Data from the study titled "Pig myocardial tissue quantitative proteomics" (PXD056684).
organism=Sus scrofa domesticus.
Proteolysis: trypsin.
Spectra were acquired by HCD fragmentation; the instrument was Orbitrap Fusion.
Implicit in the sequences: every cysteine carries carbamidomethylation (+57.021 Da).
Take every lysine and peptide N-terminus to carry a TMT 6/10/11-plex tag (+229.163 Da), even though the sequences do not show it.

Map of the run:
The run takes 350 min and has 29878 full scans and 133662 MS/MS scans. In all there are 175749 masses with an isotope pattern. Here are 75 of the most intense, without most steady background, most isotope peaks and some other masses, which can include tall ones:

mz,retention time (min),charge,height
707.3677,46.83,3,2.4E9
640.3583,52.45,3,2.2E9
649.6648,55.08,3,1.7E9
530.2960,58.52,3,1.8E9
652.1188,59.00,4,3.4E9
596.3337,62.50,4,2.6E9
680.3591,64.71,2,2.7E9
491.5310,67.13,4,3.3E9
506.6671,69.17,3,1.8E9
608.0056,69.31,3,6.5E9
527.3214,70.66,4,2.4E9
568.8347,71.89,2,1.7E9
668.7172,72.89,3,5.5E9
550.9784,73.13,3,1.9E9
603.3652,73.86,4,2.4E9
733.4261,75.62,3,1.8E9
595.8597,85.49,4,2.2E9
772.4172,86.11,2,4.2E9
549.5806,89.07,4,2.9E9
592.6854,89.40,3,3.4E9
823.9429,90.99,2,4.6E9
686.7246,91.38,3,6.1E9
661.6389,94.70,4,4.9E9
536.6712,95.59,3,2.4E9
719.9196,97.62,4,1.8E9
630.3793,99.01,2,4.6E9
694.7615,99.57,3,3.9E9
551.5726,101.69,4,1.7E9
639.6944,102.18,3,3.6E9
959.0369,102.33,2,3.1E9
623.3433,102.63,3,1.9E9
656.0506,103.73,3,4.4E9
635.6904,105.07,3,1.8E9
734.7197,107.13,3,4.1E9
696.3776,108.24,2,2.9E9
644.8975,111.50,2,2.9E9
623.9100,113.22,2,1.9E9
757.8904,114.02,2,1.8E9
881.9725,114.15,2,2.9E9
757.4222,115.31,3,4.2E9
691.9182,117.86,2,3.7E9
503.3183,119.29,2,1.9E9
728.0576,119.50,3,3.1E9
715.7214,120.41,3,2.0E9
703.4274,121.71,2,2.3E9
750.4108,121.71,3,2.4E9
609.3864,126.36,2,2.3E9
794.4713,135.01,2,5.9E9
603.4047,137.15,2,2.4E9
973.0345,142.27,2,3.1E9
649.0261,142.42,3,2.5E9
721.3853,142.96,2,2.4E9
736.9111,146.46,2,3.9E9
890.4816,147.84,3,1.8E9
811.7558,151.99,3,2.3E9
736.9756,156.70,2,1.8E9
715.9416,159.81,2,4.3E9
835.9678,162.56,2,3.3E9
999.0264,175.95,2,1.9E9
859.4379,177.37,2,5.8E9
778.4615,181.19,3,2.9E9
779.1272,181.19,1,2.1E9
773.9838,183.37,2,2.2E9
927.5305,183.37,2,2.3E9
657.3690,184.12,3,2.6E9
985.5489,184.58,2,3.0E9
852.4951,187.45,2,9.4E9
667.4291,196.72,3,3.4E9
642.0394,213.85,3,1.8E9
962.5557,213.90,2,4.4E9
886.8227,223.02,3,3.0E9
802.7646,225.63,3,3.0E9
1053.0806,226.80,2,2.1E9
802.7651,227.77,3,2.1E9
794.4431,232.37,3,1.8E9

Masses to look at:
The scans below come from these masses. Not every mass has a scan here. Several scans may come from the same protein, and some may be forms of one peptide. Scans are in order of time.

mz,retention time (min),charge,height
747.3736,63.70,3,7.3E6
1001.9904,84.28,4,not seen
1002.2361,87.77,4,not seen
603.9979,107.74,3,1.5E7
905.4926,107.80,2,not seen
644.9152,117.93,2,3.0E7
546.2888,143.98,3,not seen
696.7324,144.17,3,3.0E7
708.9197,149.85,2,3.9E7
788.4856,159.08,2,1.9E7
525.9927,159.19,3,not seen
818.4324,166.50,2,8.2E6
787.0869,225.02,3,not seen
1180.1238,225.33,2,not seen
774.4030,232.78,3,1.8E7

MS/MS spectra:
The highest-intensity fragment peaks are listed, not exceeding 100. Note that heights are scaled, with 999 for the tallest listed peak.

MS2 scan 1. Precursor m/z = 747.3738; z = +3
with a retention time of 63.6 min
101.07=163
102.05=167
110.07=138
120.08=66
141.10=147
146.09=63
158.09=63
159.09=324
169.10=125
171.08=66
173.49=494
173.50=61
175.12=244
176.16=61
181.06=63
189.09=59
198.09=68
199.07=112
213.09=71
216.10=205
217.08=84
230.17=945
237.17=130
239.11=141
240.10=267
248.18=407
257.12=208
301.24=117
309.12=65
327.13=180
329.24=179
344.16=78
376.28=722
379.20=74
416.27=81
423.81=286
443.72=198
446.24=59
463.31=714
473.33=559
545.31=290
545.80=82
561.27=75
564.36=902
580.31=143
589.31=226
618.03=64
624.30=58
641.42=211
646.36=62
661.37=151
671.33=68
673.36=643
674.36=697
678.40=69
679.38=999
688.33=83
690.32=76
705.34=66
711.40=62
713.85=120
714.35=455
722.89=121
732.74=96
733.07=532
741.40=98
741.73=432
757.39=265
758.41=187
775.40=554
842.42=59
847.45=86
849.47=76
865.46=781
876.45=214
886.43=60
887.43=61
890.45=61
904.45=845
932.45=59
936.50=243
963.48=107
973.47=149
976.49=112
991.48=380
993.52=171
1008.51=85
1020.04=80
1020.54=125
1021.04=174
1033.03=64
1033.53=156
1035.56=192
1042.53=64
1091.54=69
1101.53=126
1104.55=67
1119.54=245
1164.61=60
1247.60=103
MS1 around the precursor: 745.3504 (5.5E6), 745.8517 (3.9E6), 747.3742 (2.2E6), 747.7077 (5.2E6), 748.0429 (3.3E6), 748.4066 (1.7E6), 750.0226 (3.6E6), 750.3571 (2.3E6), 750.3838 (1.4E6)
Rank 1: VSEETESQQQWDTSK (secure, 99%)
From: Spectrin beta chain (A0A480YNX2)
Marked peaks: 101.07: immonium Q; 102.05: immonium E; 159.09: immonium W; 171.08: int. TS-H2O; 189.09: int. TS; 198.09: int. SQ-H2O; 199.07: int. SE-H2O; 216.10: int. SQ; 217.08: int. SE; 230.17: cleaved tag; 257.12: int. QQ; 301.24: a1; 329.24: b1; 344.16: int. SQQ; 376.28: y1; 416.27: b2; 463.31: y2; 545.31: b3; 564.36: y3; 646.36: a4; 661.37: y4-H2O; 674.36: b4; 679.38: y4; 757.39: b5-H2O; 775.40: b5; 847.45: y5-H2O; 865.46: y5; 876.45: a6; 886.43: b6-H2O; 887.43: b6-H2O iso1; 904.45: b6; 963.48: a7; 973.47: b7-H2O; 976.49: y6-NH3; 991.48: b7; 993.52: y6; 1091.54: a8; 1101.53: b8-H2O; 1104.55: y7-NH3; 1119.54: b8; 1247.60: b9

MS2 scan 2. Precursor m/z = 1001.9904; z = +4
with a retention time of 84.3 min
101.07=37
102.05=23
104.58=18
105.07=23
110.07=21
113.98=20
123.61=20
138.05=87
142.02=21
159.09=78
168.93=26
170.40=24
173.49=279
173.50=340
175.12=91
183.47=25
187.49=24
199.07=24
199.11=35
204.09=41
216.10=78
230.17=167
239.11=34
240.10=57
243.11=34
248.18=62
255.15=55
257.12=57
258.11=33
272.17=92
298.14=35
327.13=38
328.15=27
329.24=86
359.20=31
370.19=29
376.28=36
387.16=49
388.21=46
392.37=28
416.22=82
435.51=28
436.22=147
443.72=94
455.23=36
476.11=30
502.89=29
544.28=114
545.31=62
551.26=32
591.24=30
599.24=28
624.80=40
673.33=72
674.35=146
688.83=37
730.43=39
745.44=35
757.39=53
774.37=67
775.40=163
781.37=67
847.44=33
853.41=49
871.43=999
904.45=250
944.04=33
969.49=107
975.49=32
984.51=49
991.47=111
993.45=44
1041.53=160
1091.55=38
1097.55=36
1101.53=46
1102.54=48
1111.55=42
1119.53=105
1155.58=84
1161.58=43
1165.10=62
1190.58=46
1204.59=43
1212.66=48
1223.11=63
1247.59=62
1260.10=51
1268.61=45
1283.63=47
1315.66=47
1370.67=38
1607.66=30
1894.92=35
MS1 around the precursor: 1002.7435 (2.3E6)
Relative to scan 1, the neutral mass is about 1764.83 Da heavier. The peaks in common include scan 1's b1, b3, b4, b5, b6, b7, b8 and b9.
Rank 1: VSEETESQQQWDTSKGEQVSQNGLPTEQGSPR (secure, 99%)
From: Spectrin beta chain (A0A480YNX2)
Marked peaks: 101.07: immonium Q; 102.05: immonium E; 159.09: immonium W; 175.12: y1; 199.11: int. PT; 216.10: int. SQ; 230.17: cleaved tag; 240.10: int. EQ-H2O; 243.11: int. QN; 255.15: y2-NH3; 257.12: int. QQ; 258.11: int. EQ; 272.17: y2; 328.15: int. PTE; 329.24: b1; 359.20: y3; 387.16: int. SQNG; 416.22: y4; 436.22: y8 2+; 544.28: y5; 545.31: b3; 673.33: y6; 674.35: b4; 757.39: b5-H2O; 774.37: y7; 775.40: b5; 853.41: y8-H2O; 871.43: y8; 904.45: b6; 984.51: y9; 991.47: b7; 1041.53: y10; 1091.55: a8; 1101.53: b8-H2O; 1102.54: b15-H2O 2+; 1111.55: b15 2+; 1119.53: b8; 1155.58: y11; 1165.10: y20 2+; 1204.59: b17 2+; 1247.59: b9; 1260.10: b18-NH3 2+; 1268.61: b18 2+; 1283.63: y12; 1315.66: y22 2+; 1370.67: y13

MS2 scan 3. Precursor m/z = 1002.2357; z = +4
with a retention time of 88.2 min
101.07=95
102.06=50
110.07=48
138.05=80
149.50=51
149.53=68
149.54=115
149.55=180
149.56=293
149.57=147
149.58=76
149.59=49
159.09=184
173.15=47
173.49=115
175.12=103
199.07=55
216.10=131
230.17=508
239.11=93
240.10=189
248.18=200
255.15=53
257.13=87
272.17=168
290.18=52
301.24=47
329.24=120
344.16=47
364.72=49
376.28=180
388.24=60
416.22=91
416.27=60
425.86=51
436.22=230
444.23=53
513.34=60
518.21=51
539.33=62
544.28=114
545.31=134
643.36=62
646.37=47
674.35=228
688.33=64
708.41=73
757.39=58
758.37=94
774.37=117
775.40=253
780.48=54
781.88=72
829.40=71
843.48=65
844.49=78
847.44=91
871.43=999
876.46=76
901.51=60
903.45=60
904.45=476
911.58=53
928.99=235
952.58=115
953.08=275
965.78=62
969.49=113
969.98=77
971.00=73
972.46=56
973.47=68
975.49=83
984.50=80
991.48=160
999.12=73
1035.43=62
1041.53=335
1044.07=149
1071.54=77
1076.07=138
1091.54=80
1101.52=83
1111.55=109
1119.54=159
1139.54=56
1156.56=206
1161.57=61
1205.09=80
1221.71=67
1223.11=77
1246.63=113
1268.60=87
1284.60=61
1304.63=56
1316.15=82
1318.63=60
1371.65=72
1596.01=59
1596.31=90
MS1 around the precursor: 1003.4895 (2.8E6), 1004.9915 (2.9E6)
Relative to scan 2, this peptide measures about 0.98 Da heavier. The peaks in common include that scan's y2, y4, y5, y7, y8, y8 2+, y9 and y10. Moved by the same mass, divided by the ion's charge: scan 2's y11 to 1156.56, y13 to 1371.65, y22 2+ to 1316.15.
Rank 1: VSEETESQQQWDTSKGEQVSQN[Deamidated]GLPTEQGSPR (secure, 99%)
From: Spectrin beta chain (A0A480YNX2)
Marked peaks: 101.07: immonium Q; 102.06: immonium E; 159.09: immonium W; 175.12: y1; 216.10: int. SQ; 230.17: cleaved tag; 255.15: y2-NH3; 257.13: int. QQ; 272.17: y2; 301.24: a1; 329.24: b1; 344.16: int. SQQ; 416.22: y4; 416.27: b2; 436.22: y8 2+; 544.28: y5; 545.31: b3; 674.35: b4; 757.39: b5-H2O; 774.37: y7; 775.40: b5; 871.43: y8; 876.46: a6; 904.45: b6; 973.47: b7-H2O; 984.50: y9; 991.48: b7; 1041.53: y10; 1071.54: y18 2+; 1091.54: a8; 1101.52: b8-H2O; 1111.55: b15 2+; 1119.54: b8; 1139.54: y11-NH3; 1156.56: y11; 1223.11: y21 2+; 1268.60: b18 2+; 1316.15: y22 2+; 1371.65: y13

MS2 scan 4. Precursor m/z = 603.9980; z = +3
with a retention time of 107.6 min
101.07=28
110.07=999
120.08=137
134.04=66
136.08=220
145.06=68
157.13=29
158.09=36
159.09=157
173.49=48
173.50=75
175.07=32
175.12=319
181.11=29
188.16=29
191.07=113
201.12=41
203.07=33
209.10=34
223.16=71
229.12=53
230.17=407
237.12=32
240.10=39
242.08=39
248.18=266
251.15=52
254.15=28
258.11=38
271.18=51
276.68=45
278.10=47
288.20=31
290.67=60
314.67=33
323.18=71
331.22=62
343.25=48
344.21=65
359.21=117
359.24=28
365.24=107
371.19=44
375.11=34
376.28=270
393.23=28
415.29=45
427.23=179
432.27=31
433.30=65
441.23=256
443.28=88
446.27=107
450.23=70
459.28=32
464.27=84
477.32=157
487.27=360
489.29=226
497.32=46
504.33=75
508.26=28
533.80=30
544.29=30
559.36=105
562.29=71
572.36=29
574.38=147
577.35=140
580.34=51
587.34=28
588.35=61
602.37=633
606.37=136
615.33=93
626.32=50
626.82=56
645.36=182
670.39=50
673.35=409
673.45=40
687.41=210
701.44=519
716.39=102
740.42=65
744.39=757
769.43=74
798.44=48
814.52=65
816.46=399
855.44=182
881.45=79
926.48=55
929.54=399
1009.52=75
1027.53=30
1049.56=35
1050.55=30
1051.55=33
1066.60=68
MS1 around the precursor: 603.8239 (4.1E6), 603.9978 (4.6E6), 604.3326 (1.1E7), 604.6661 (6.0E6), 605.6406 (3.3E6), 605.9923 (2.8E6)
Rank 1: EQWAHLEQLSAIR (secure, 99%)
From: Spectrin beta chain (A0A480YNX2)
Marked peaks: 101.07: immonium Q; 110.07: immonium H; 158.09: y1-NH3; 159.09: immonium W; 175.12: y1; 181.11: int. AH-CO; 201.12: int. LS; 209.10: int. AH; 223.16: int. HL-CO; 230.17: cleaved tag; 240.10: int. EQ-H2O; 251.15: int. HL; 258.11: int. EQ; 271.18: y2-NH3; 288.20: y2; 331.22: a1; 344.21: y6 2+; 359.21: b1; 359.24: y3; 371.19: int. LEQ; 441.23: b5 2+; 446.27: y4; 459.28: a2; 487.27: b2; 533.80: y9 2+; 559.36: y5; 562.29: b7 2+; 626.32: b8 2+; 626.82: b8 2+ iso1; 645.36: a3; 670.39: y6-NH3; 673.35: b3; 687.41: y6; 716.39: a4; 744.39: b4; 798.44: y7-H2O; 816.46: y7; 881.45: b5; 929.54: y8; 1066.60: y9

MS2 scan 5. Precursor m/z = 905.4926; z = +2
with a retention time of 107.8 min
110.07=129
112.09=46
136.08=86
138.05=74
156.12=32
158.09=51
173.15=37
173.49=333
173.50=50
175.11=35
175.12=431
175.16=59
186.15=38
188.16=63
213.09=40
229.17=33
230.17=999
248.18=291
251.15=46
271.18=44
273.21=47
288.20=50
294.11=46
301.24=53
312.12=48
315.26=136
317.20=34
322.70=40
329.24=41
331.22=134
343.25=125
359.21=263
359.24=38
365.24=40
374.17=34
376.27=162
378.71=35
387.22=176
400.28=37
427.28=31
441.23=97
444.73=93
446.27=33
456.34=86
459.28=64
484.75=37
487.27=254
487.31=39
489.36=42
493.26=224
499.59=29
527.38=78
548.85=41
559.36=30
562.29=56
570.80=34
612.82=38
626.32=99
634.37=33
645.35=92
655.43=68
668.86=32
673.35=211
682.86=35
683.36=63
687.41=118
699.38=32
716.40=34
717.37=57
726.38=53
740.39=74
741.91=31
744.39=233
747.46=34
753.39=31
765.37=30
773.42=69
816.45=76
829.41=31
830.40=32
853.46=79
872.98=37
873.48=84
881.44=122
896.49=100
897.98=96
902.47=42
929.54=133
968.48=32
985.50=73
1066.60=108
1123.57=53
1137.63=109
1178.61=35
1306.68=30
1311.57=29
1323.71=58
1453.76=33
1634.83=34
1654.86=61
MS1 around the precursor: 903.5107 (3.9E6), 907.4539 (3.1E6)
Same neutral mass as scan 4, in a different charge state and at about the same time. Shared peaks include scan 4's y2, y3, y4, y5, y6, y7, y8 and y9.
Rank 1: EQWAHLEQLSAIR (secure, 99%)
From: Spectrin beta chain (A0A480YNX2)
Marked peaks: 110.07: immonium H; 112.09: immonium R-NH3; 158.09: y1-NH3; 175.12: y1; 230.17: cleaved tag; 271.18: y2-NH3; 288.20: y2; 331.22: a1; 359.21: b1; 359.24: y3; 446.27: y4; 459.28: a2; 487.27: b2; 559.36: y5; 562.29: b7 2+; 626.32: b8 2+; 645.35: a3; 673.35: b3; 682.86: b9 2+; 687.41: y6; 717.37: b10-H2O 2+; 726.38: b10 2+; 744.39: b4; 753.39: b11-NH3 2+; 816.45: y7; 853.46: a5; 881.44: b5; 896.49: prec-H2O 2+; 929.54: y8; 1066.60: y9; 1123.57: b7; 1137.63: y10; 1306.68: y11-NH3; 1323.71: y11

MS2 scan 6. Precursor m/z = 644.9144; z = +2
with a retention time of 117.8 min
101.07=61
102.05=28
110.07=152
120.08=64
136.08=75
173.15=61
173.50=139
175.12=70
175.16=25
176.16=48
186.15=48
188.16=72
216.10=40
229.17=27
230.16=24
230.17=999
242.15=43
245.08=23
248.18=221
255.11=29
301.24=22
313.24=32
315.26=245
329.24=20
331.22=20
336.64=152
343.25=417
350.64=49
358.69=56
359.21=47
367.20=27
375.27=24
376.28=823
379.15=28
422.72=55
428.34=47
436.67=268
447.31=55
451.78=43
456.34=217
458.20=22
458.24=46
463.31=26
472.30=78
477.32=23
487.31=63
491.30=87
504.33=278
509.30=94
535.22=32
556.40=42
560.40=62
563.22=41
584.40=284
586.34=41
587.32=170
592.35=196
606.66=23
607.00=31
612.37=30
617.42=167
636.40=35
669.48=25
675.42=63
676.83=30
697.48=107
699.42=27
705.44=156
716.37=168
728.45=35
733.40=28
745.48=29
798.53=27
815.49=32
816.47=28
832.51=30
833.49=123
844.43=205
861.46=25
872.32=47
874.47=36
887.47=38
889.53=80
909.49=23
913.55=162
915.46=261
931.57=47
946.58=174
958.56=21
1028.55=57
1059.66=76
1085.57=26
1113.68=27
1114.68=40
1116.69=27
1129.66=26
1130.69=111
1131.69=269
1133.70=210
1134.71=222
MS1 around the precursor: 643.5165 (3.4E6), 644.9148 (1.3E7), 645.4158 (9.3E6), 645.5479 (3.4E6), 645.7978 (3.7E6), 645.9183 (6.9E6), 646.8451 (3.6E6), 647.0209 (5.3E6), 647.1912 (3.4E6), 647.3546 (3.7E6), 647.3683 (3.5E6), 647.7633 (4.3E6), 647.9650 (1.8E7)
Rank 1: LLQLTDK (secure, 98%)
From: Spectrin beta chain (A0A480YNX2)
Marked peaks: 101.07: immonium Q; 230.17: cleaved tag; 315.26: a1; 343.25: b1; 376.28: y1; 428.34: a2; 456.34: b2; 491.30: y2; 556.40: a3; 584.40: b3; 592.35: y3; 636.40: prec-NH3 2+; 669.48: a4; 697.48: b4; 705.44: y4; 798.53: b5; 815.49: y5-H2O; 816.47: y5-NH3; 833.49: y5; 913.55: b6; 946.58: y6

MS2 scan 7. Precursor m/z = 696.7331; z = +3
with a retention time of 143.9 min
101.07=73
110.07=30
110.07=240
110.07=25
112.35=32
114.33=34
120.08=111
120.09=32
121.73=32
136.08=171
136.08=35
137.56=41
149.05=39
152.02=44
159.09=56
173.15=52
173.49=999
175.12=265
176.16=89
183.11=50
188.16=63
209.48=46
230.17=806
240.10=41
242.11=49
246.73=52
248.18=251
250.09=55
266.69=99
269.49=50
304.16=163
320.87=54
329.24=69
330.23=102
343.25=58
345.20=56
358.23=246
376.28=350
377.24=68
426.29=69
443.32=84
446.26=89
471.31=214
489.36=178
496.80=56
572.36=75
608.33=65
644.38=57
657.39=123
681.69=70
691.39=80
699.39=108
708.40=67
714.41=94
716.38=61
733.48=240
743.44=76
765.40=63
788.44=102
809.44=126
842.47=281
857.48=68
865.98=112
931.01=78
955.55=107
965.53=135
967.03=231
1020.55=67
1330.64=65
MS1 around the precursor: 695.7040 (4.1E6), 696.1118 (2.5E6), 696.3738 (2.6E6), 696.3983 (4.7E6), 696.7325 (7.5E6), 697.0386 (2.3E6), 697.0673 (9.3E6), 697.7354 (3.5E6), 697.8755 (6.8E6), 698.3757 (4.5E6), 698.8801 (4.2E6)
Rank 1: QLWGQLIEETEKR (secure, 99%)
From: Spectrin beta chain (A0A480YNX2)
Marked peaks: 101.07: immonium Q; 159.09: immonium W; 175.12: y1; 230.17: cleaved tag; 266.69: y2 2+; 330.23: a1; 358.23: b1; 443.32: a2; 446.26: y5 2+; 471.31: b2; 657.39: b3; 714.41: b4; 809.44: y11 2+; 842.47: b5; 857.48: y12-NH3 2+; 865.98: y12 2+; 955.55: b6; 1020.55: y6

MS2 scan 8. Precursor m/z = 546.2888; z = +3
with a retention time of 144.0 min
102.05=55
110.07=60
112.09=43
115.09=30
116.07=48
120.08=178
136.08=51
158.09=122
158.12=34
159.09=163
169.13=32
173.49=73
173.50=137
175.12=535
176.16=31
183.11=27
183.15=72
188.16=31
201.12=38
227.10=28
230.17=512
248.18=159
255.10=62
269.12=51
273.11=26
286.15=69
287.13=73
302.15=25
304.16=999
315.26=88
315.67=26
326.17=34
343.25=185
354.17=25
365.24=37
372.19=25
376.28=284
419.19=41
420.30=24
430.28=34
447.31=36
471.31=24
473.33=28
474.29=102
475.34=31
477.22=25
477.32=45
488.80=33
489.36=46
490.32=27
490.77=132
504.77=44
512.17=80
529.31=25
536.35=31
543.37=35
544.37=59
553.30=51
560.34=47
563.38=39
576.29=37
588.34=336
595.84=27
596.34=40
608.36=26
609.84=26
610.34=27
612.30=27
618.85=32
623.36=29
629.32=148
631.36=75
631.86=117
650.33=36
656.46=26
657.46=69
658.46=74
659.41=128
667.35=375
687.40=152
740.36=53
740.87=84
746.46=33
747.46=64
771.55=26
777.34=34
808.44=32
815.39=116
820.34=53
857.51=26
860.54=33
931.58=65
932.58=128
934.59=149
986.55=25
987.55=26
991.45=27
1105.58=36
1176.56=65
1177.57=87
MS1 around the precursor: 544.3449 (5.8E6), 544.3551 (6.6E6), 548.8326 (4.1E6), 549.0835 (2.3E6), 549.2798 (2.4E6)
Rank 1: FM[Oxidation]ELLEPLN[Deamidated]ER (probable, 90%)
From: Spectrin beta chain (A0A480YNX2)
Marked peaks: 102.05: immonium E; 112.09: immonium R-NH3; 120.08: immonium F; 158.09: y1-NH3; 175.12: y1; 230.17: cleaved tag; 286.15: y2-H2O; 287.13: y2-NH3; 304.16: y2; 326.17: int. PLN[Deamidated]; 419.19: y3; 612.30: y5-NH3; 629.32: y5; 740.36: y6-H2O; 1105.58: b7

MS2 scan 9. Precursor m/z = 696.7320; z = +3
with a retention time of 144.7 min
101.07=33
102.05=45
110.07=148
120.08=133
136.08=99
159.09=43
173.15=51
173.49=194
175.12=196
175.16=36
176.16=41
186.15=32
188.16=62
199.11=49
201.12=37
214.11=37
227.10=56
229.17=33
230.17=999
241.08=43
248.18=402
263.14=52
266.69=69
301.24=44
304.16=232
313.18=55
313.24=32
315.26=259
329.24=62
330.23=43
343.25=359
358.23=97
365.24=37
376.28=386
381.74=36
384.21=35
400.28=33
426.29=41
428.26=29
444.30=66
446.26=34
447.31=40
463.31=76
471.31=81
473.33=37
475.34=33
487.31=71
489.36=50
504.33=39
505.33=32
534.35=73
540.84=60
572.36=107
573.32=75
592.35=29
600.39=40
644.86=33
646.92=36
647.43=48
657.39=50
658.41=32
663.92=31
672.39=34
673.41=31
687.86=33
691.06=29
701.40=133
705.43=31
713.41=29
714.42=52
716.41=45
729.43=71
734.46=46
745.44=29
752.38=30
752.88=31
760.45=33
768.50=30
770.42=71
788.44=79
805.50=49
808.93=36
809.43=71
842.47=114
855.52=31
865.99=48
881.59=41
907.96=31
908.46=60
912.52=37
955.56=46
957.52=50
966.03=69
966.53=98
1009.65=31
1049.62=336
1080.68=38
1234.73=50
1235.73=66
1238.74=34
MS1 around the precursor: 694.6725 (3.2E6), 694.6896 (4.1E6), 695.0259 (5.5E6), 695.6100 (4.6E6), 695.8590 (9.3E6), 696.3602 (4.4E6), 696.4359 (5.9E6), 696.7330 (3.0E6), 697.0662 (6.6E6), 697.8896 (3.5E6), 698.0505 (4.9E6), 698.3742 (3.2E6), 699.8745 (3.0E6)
The same precursor as scan 7. Recurring here: scan 7's b3, b4, b5, b6, y1, y2 2+, y5 2+ and y12 2+.
Rank 1: QLWGQLIEETEKR (probable, 90%)
From: Spectrin beta chain (A0A480YNX2)
Marked peaks: 101.07: immonium Q; 102.05: immonium E; 159.09: immonium W; 175.12: y1; 230.17: cleaved tag; 266.69: y2 2+; 330.23: a1; 358.23: b1; 381.74: y4 2+; 446.26: y5 2+; 471.31: b2; 657.39: b3; 691.06: prec-NH3 3+; 714.42: b4; 716.41: y10 2+; 745.44: y4-NH3; 842.47: b5; 865.99: y12 2+; 955.56: b6
Likely also present: IPFASIASK (2+), giving 376.28: y1; 463.31: y2; 534.35: y3; 647.43: y4; 734.46: y5; 805.50: y6; 1049.62: y8

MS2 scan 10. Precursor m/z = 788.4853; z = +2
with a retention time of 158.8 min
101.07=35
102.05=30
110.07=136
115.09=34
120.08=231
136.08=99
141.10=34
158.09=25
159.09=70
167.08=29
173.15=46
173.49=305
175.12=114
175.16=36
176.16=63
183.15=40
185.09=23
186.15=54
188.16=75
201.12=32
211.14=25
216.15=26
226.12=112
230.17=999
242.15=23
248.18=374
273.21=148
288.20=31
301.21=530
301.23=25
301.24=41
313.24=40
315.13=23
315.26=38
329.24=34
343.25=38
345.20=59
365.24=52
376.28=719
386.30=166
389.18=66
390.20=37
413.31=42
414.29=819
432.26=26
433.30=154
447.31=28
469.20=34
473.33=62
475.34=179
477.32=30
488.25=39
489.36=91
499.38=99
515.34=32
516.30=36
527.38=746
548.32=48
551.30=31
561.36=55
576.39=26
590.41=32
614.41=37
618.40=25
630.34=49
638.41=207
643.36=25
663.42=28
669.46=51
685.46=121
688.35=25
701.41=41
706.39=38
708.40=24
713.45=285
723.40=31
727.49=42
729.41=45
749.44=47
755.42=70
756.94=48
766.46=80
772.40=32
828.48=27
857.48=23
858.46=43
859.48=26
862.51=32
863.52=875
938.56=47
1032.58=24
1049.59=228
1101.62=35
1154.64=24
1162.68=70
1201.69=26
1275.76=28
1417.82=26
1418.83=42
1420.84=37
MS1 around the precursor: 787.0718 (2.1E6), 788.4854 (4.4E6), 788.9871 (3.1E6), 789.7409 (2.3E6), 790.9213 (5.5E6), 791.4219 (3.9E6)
Rank 1: AIIWPQYVK (secure, 99%)
From: Growth hormone inducible transmembrane protein (GHITM, A0A8D1K048)
Marked peaks: 101.07: immonium Q; 136.08: immonium Y; 159.09: immonium W; 226.12: int. PQ; 230.17: cleaved tag; 273.21: a1; 301.21: b1; 376.28: y1; 386.30: a2; 389.18: int. PQY; 414.29: b2; 432.26: y5 2+; 475.34: y2; 488.25: int. PQYV; 499.38: a3; 527.38: b3; 638.41: y3; 685.46: a4; 713.45: b4; 749.44: y4-NH3; 766.46: y4; 863.52: y5; 938.56: b6; 1049.59: y6; 1101.62: b7; 1162.68: y7; 1275.76: y8

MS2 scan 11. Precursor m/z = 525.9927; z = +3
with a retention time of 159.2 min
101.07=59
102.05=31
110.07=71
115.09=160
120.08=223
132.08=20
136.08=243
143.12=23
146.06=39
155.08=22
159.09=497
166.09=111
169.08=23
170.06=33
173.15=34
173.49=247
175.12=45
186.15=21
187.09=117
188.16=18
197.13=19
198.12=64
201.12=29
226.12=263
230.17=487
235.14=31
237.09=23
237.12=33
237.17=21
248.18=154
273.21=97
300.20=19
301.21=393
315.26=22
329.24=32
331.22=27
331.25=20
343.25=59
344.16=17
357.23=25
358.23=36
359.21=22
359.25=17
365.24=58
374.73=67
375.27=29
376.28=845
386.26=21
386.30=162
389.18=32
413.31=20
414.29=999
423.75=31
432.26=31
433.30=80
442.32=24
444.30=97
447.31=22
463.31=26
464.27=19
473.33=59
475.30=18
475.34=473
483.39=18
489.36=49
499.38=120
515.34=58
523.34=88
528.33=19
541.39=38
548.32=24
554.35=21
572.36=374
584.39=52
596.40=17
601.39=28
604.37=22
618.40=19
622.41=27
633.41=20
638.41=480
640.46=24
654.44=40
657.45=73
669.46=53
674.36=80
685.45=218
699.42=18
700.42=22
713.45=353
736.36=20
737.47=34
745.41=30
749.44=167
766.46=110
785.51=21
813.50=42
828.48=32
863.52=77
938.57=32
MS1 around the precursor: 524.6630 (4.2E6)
The same neutral mass as scan 10, at another charge and at about the same time. The peaks in common include scan 10's b4, b6, y1, y2, y3, y4, y5 and y5 2+.
Rank 1: AIIWPQYVK (secure, 99%)
From: Growth hormone inducible transmembrane protein (GHITM, A0A8D1K048)
Marked peaks: 101.07: immonium Q; 136.08: immonium Y; 159.09: immonium W; 198.12: int. PQ-CO; 226.12: int. PQ; 230.17: cleaved tag; 273.21: a1; 301.21: b1; 359.25: y1-NH3; 376.28: y1; 386.30: a2; 389.18: int. PQY; 414.29: b2; 423.75: y5-NH3 2+; 432.26: y5 2+; 475.34: y2; 499.38: a3; 638.41: y3; 713.45: b4; 749.44: y4-NH3; 766.46: y4; 863.52: y5; 938.57: b6

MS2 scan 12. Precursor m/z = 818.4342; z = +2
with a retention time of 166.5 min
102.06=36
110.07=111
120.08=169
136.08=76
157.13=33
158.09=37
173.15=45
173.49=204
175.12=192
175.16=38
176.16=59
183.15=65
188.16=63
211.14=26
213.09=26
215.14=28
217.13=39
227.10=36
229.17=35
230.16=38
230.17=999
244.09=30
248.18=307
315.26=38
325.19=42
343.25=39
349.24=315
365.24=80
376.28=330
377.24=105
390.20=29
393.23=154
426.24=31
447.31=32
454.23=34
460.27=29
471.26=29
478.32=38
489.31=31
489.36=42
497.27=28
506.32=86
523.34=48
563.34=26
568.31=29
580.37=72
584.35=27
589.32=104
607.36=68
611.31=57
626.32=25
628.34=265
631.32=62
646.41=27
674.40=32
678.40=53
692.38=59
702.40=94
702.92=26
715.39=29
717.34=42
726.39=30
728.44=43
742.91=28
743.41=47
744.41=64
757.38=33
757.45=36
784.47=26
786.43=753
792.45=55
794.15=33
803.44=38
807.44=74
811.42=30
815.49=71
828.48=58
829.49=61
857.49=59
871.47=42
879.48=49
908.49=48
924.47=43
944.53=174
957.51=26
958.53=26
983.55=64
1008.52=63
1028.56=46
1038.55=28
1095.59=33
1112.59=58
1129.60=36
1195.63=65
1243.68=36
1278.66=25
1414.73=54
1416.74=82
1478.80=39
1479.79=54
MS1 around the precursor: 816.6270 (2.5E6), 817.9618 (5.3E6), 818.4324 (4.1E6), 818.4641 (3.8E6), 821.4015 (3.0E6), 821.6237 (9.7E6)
Rank 1: FM[Oxidation]ELLEPLNER (secure, 99%)
From: Spectrin beta chain (A0A480YNX2)
Marked peaks: 102.06: immonium E; 120.08: immonium F; 158.09: y1-NH3; 175.12: y1; 230.17: cleaved tag; 349.24: a1; 377.24: b1; 460.27: b2-CH4SO; 589.32: b3-CH4SO; 611.31: y5-NH3; 628.34: y5; 702.40: b4-CH4SO; 757.38: y6; 786.43: prec-CH4SO 2+; 815.49: b5-CH4SO; 879.48: b5; 944.53: b6-CH4SO; 983.55: y8; 1008.52: b6; 1112.59: y9; 1195.63: y10-CH4SO
Likely also present: YLTAETFGFK (2+), giving 376.28: y1; 506.32: b2; 523.34: y2; 580.37: y3; 607.36: b3; 678.40: b4; 807.44: b5; 828.48: y5; 908.49: b6; 1028.56: y7; 1129.60: y8

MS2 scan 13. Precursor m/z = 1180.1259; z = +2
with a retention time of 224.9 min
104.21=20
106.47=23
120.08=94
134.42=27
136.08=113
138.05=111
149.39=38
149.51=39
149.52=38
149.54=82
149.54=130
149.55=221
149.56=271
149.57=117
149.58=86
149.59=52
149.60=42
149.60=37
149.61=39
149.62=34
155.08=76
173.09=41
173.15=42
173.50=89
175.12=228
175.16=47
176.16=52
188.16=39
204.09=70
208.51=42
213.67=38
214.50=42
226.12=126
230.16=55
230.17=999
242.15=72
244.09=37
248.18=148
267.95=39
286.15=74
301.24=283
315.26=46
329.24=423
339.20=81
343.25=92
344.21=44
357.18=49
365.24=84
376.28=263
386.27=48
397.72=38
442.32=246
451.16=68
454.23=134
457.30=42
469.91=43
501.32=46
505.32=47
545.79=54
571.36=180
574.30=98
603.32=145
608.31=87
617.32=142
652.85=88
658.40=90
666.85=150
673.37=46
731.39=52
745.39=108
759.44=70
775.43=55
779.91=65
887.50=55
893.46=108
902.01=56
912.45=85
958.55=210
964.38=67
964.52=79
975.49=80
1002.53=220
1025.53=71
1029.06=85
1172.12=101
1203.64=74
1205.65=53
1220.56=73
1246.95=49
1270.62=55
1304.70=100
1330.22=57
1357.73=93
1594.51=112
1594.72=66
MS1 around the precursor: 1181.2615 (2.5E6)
Rank 1: VIESTQDLGNDLAGVMALQR (probable, 90%)
From: Spectrin beta chain (A0A480YNX2)
Marked peaks: 175.12: y1; 230.17: cleaved tag; 242.15: int. LAG; 286.15: y2-NH3; 301.24: a1; 329.24: b1; 357.18: int. QDL; 442.32: b2; 571.36: b3; 658.40: b4; 759.44: b5; 887.50: b6; 958.55: y9; 1002.53: b7; 1357.73: y13

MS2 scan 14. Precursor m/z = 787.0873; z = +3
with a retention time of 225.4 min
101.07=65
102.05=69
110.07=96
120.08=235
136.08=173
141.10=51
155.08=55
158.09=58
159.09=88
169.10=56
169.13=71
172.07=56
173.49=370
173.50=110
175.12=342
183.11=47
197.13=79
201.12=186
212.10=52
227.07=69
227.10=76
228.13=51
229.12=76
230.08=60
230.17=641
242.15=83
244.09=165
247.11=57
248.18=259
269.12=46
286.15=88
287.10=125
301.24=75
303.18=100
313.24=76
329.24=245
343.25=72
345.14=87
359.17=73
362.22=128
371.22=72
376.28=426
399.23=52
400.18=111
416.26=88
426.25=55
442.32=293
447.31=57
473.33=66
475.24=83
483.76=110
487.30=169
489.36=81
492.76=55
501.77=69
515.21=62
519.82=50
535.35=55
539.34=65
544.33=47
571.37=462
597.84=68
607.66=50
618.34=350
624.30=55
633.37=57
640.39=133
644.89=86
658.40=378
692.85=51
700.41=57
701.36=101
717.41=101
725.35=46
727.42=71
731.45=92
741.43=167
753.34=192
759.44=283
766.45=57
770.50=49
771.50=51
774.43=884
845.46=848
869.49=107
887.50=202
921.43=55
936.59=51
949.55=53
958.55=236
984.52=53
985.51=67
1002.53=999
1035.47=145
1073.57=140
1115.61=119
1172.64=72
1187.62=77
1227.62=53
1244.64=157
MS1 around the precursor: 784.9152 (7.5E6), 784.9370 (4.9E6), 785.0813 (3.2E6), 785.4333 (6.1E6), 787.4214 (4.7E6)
The same neutral mass as scan 13, in a different charge state and at about the same time. Recurring here: scan 13's b2, b3, b4, b5, b6, b7, y1 and y9.
Rank 1: VIESTQDLGNDLAGVMALQR (secure, 99%)
From: Spectrin beta chain (A0A480YNX2)
Marked peaks: 101.07: immonium Q; 102.05: immonium E; 158.09: y1-NH3; 172.07: int. GN; 175.12: y1; 201.12: int. DL-CO; 228.13: int. AGV; 229.12: int. DL; 230.08: int. ND; 230.17: cleaved tag; 242.15: int. LQ; 244.09: int. QD; 286.15: y2-NH3; 287.10: int. GND; 301.24: a1; 303.18: y2; 329.24: b1; 345.14: int. TQD; 359.17: int. AGVM; 399.23: y3-NH3; 400.18: int. DLGN; 416.26: y3; 442.32: b2; 487.30: y4; 571.37: b3; 618.34: y5; 640.39: b4-H2O; 658.40: b4; 717.41: y6; 731.45: a5; 741.43: b5-H2O; 759.44: b5; 774.43: y7; 845.46: y8; 869.49: b6-H2O; 887.50: b6; 958.55: y9; 984.52: b7-H2O; 985.51: b7-NH3; 1002.53: b7; 1073.57: y10; 1115.61: b8; 1172.64: b9; 1187.62: y11; 1227.62: y12-NH3; 1244.64: y12

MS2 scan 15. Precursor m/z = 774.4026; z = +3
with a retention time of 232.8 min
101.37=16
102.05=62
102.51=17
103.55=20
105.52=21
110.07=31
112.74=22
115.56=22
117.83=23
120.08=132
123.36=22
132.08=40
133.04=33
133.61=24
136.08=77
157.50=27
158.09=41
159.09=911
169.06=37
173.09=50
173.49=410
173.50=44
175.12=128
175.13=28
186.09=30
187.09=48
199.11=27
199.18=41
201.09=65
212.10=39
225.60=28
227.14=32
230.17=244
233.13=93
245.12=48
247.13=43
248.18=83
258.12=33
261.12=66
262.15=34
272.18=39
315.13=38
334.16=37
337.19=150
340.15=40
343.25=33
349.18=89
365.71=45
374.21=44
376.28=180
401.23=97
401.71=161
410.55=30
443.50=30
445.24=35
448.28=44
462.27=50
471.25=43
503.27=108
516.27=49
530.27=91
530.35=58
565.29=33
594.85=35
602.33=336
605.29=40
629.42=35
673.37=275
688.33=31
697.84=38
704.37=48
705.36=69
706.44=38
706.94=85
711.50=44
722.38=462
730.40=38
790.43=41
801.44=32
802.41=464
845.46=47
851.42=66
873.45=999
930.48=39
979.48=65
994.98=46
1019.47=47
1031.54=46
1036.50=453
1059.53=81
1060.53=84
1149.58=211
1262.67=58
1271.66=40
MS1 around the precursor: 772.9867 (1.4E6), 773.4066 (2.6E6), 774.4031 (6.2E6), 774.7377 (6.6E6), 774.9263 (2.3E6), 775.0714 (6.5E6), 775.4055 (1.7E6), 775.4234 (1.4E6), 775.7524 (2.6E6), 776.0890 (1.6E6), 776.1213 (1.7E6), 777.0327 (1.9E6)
Rank 1: DASVAEAWLLGQEPYLSSR (secure, 99%)
From: Spectrin beta chain (A0A480YNX2)
Marked peaks: 102.05: immonium E; 136.08: immonium Y; 158.09: y1-NH3; 159.09: immonium W; 173.09: int. AE-CO; 175.12: y1; 186.09: int. GQ; 201.09: int. AE; 230.17: cleaved tag; 233.13: int. PY-CO; 245.12: y2-NH3; 258.12: int. AW; 261.12: int. PY; 262.15: y2; 315.13: int. GQE; 349.18: y3; 374.21: int. PYL; 445.24: y4-NH3; 462.27: y4; 503.27: b3; 602.33: b4; 673.37: b5; 704.37: y6-H2O; 705.36: y6-NH3; 722.38: y6; 802.41: b6; 845.46: a7; 851.42: y7; 873.45: b7; 979.48: y8; 1019.47: y9-NH3; 1031.54: a8; 1036.50: y9; 1059.53: b8; 1060.53: b8 iso1; 1149.58: y10; 1262.67: y11

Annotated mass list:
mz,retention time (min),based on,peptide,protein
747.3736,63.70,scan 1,VSEETESQQQWDTSK,Spectrin beta chain (A0A480YNX2)
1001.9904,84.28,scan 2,VSEETESQQQWDTSKGEQVSQNGLPTEQGSPR,Spectrin beta chain (A0A480YNX2)
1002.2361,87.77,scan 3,VSEETESQQQWDTSKGEQVSQN[Deamidated]GLPTEQGSPR,Spectrin beta chain (A0A480YNX2)
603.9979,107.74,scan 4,EQWAHLEQLSAIR,Spectrin beta chain (A0A480YNX2)
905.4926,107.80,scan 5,EQWAHLEQLSAIR,Spectrin beta chain (A0A480YNX2)
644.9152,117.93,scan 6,LLQLTDK,Spectrin beta chain (A0A480YNX2)
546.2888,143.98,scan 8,FM[Oxidation]ELLEPLN[Deamidated]ER,Spectrin beta chain (A0A480YNX2)
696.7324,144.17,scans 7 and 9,QLWGQLIEETEKR,Spectrin beta chain (A0A480YNX2)
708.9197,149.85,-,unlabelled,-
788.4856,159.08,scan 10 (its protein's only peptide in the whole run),AIIWPQYVK,GHITM (rests on one peptide)
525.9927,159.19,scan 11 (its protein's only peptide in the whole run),AIIWPQYVK,GHITM (rests on one peptide)
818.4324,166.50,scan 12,FM[Oxidation]ELLEPLNER,Spectrin beta chain (A0A480YNX2)
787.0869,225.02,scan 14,VIESTQDLGNDLAGVMALQR,Spectrin beta chain (A0A480YNX2)
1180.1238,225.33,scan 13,VIESTQDLGNDLAGVMALQR,Spectrin beta chain (A0A480YNX2)
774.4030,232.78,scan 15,DASVAEAWLLGQEPYLSSR,Spectrin beta chain (A0A480YNX2)

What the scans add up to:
- Scans 1, 2, 3, 4, 5, 6, 7, 8, 9, 12, 13, 14 and 15: 8 peptides of Spectrin beta chain (A0A480YNX2). These scans cover residues 733-745, 986-1005, 1476-1486, 1581-1593, 2001-2007, 2034-2052 and 2118-2149 of its 2373 residues.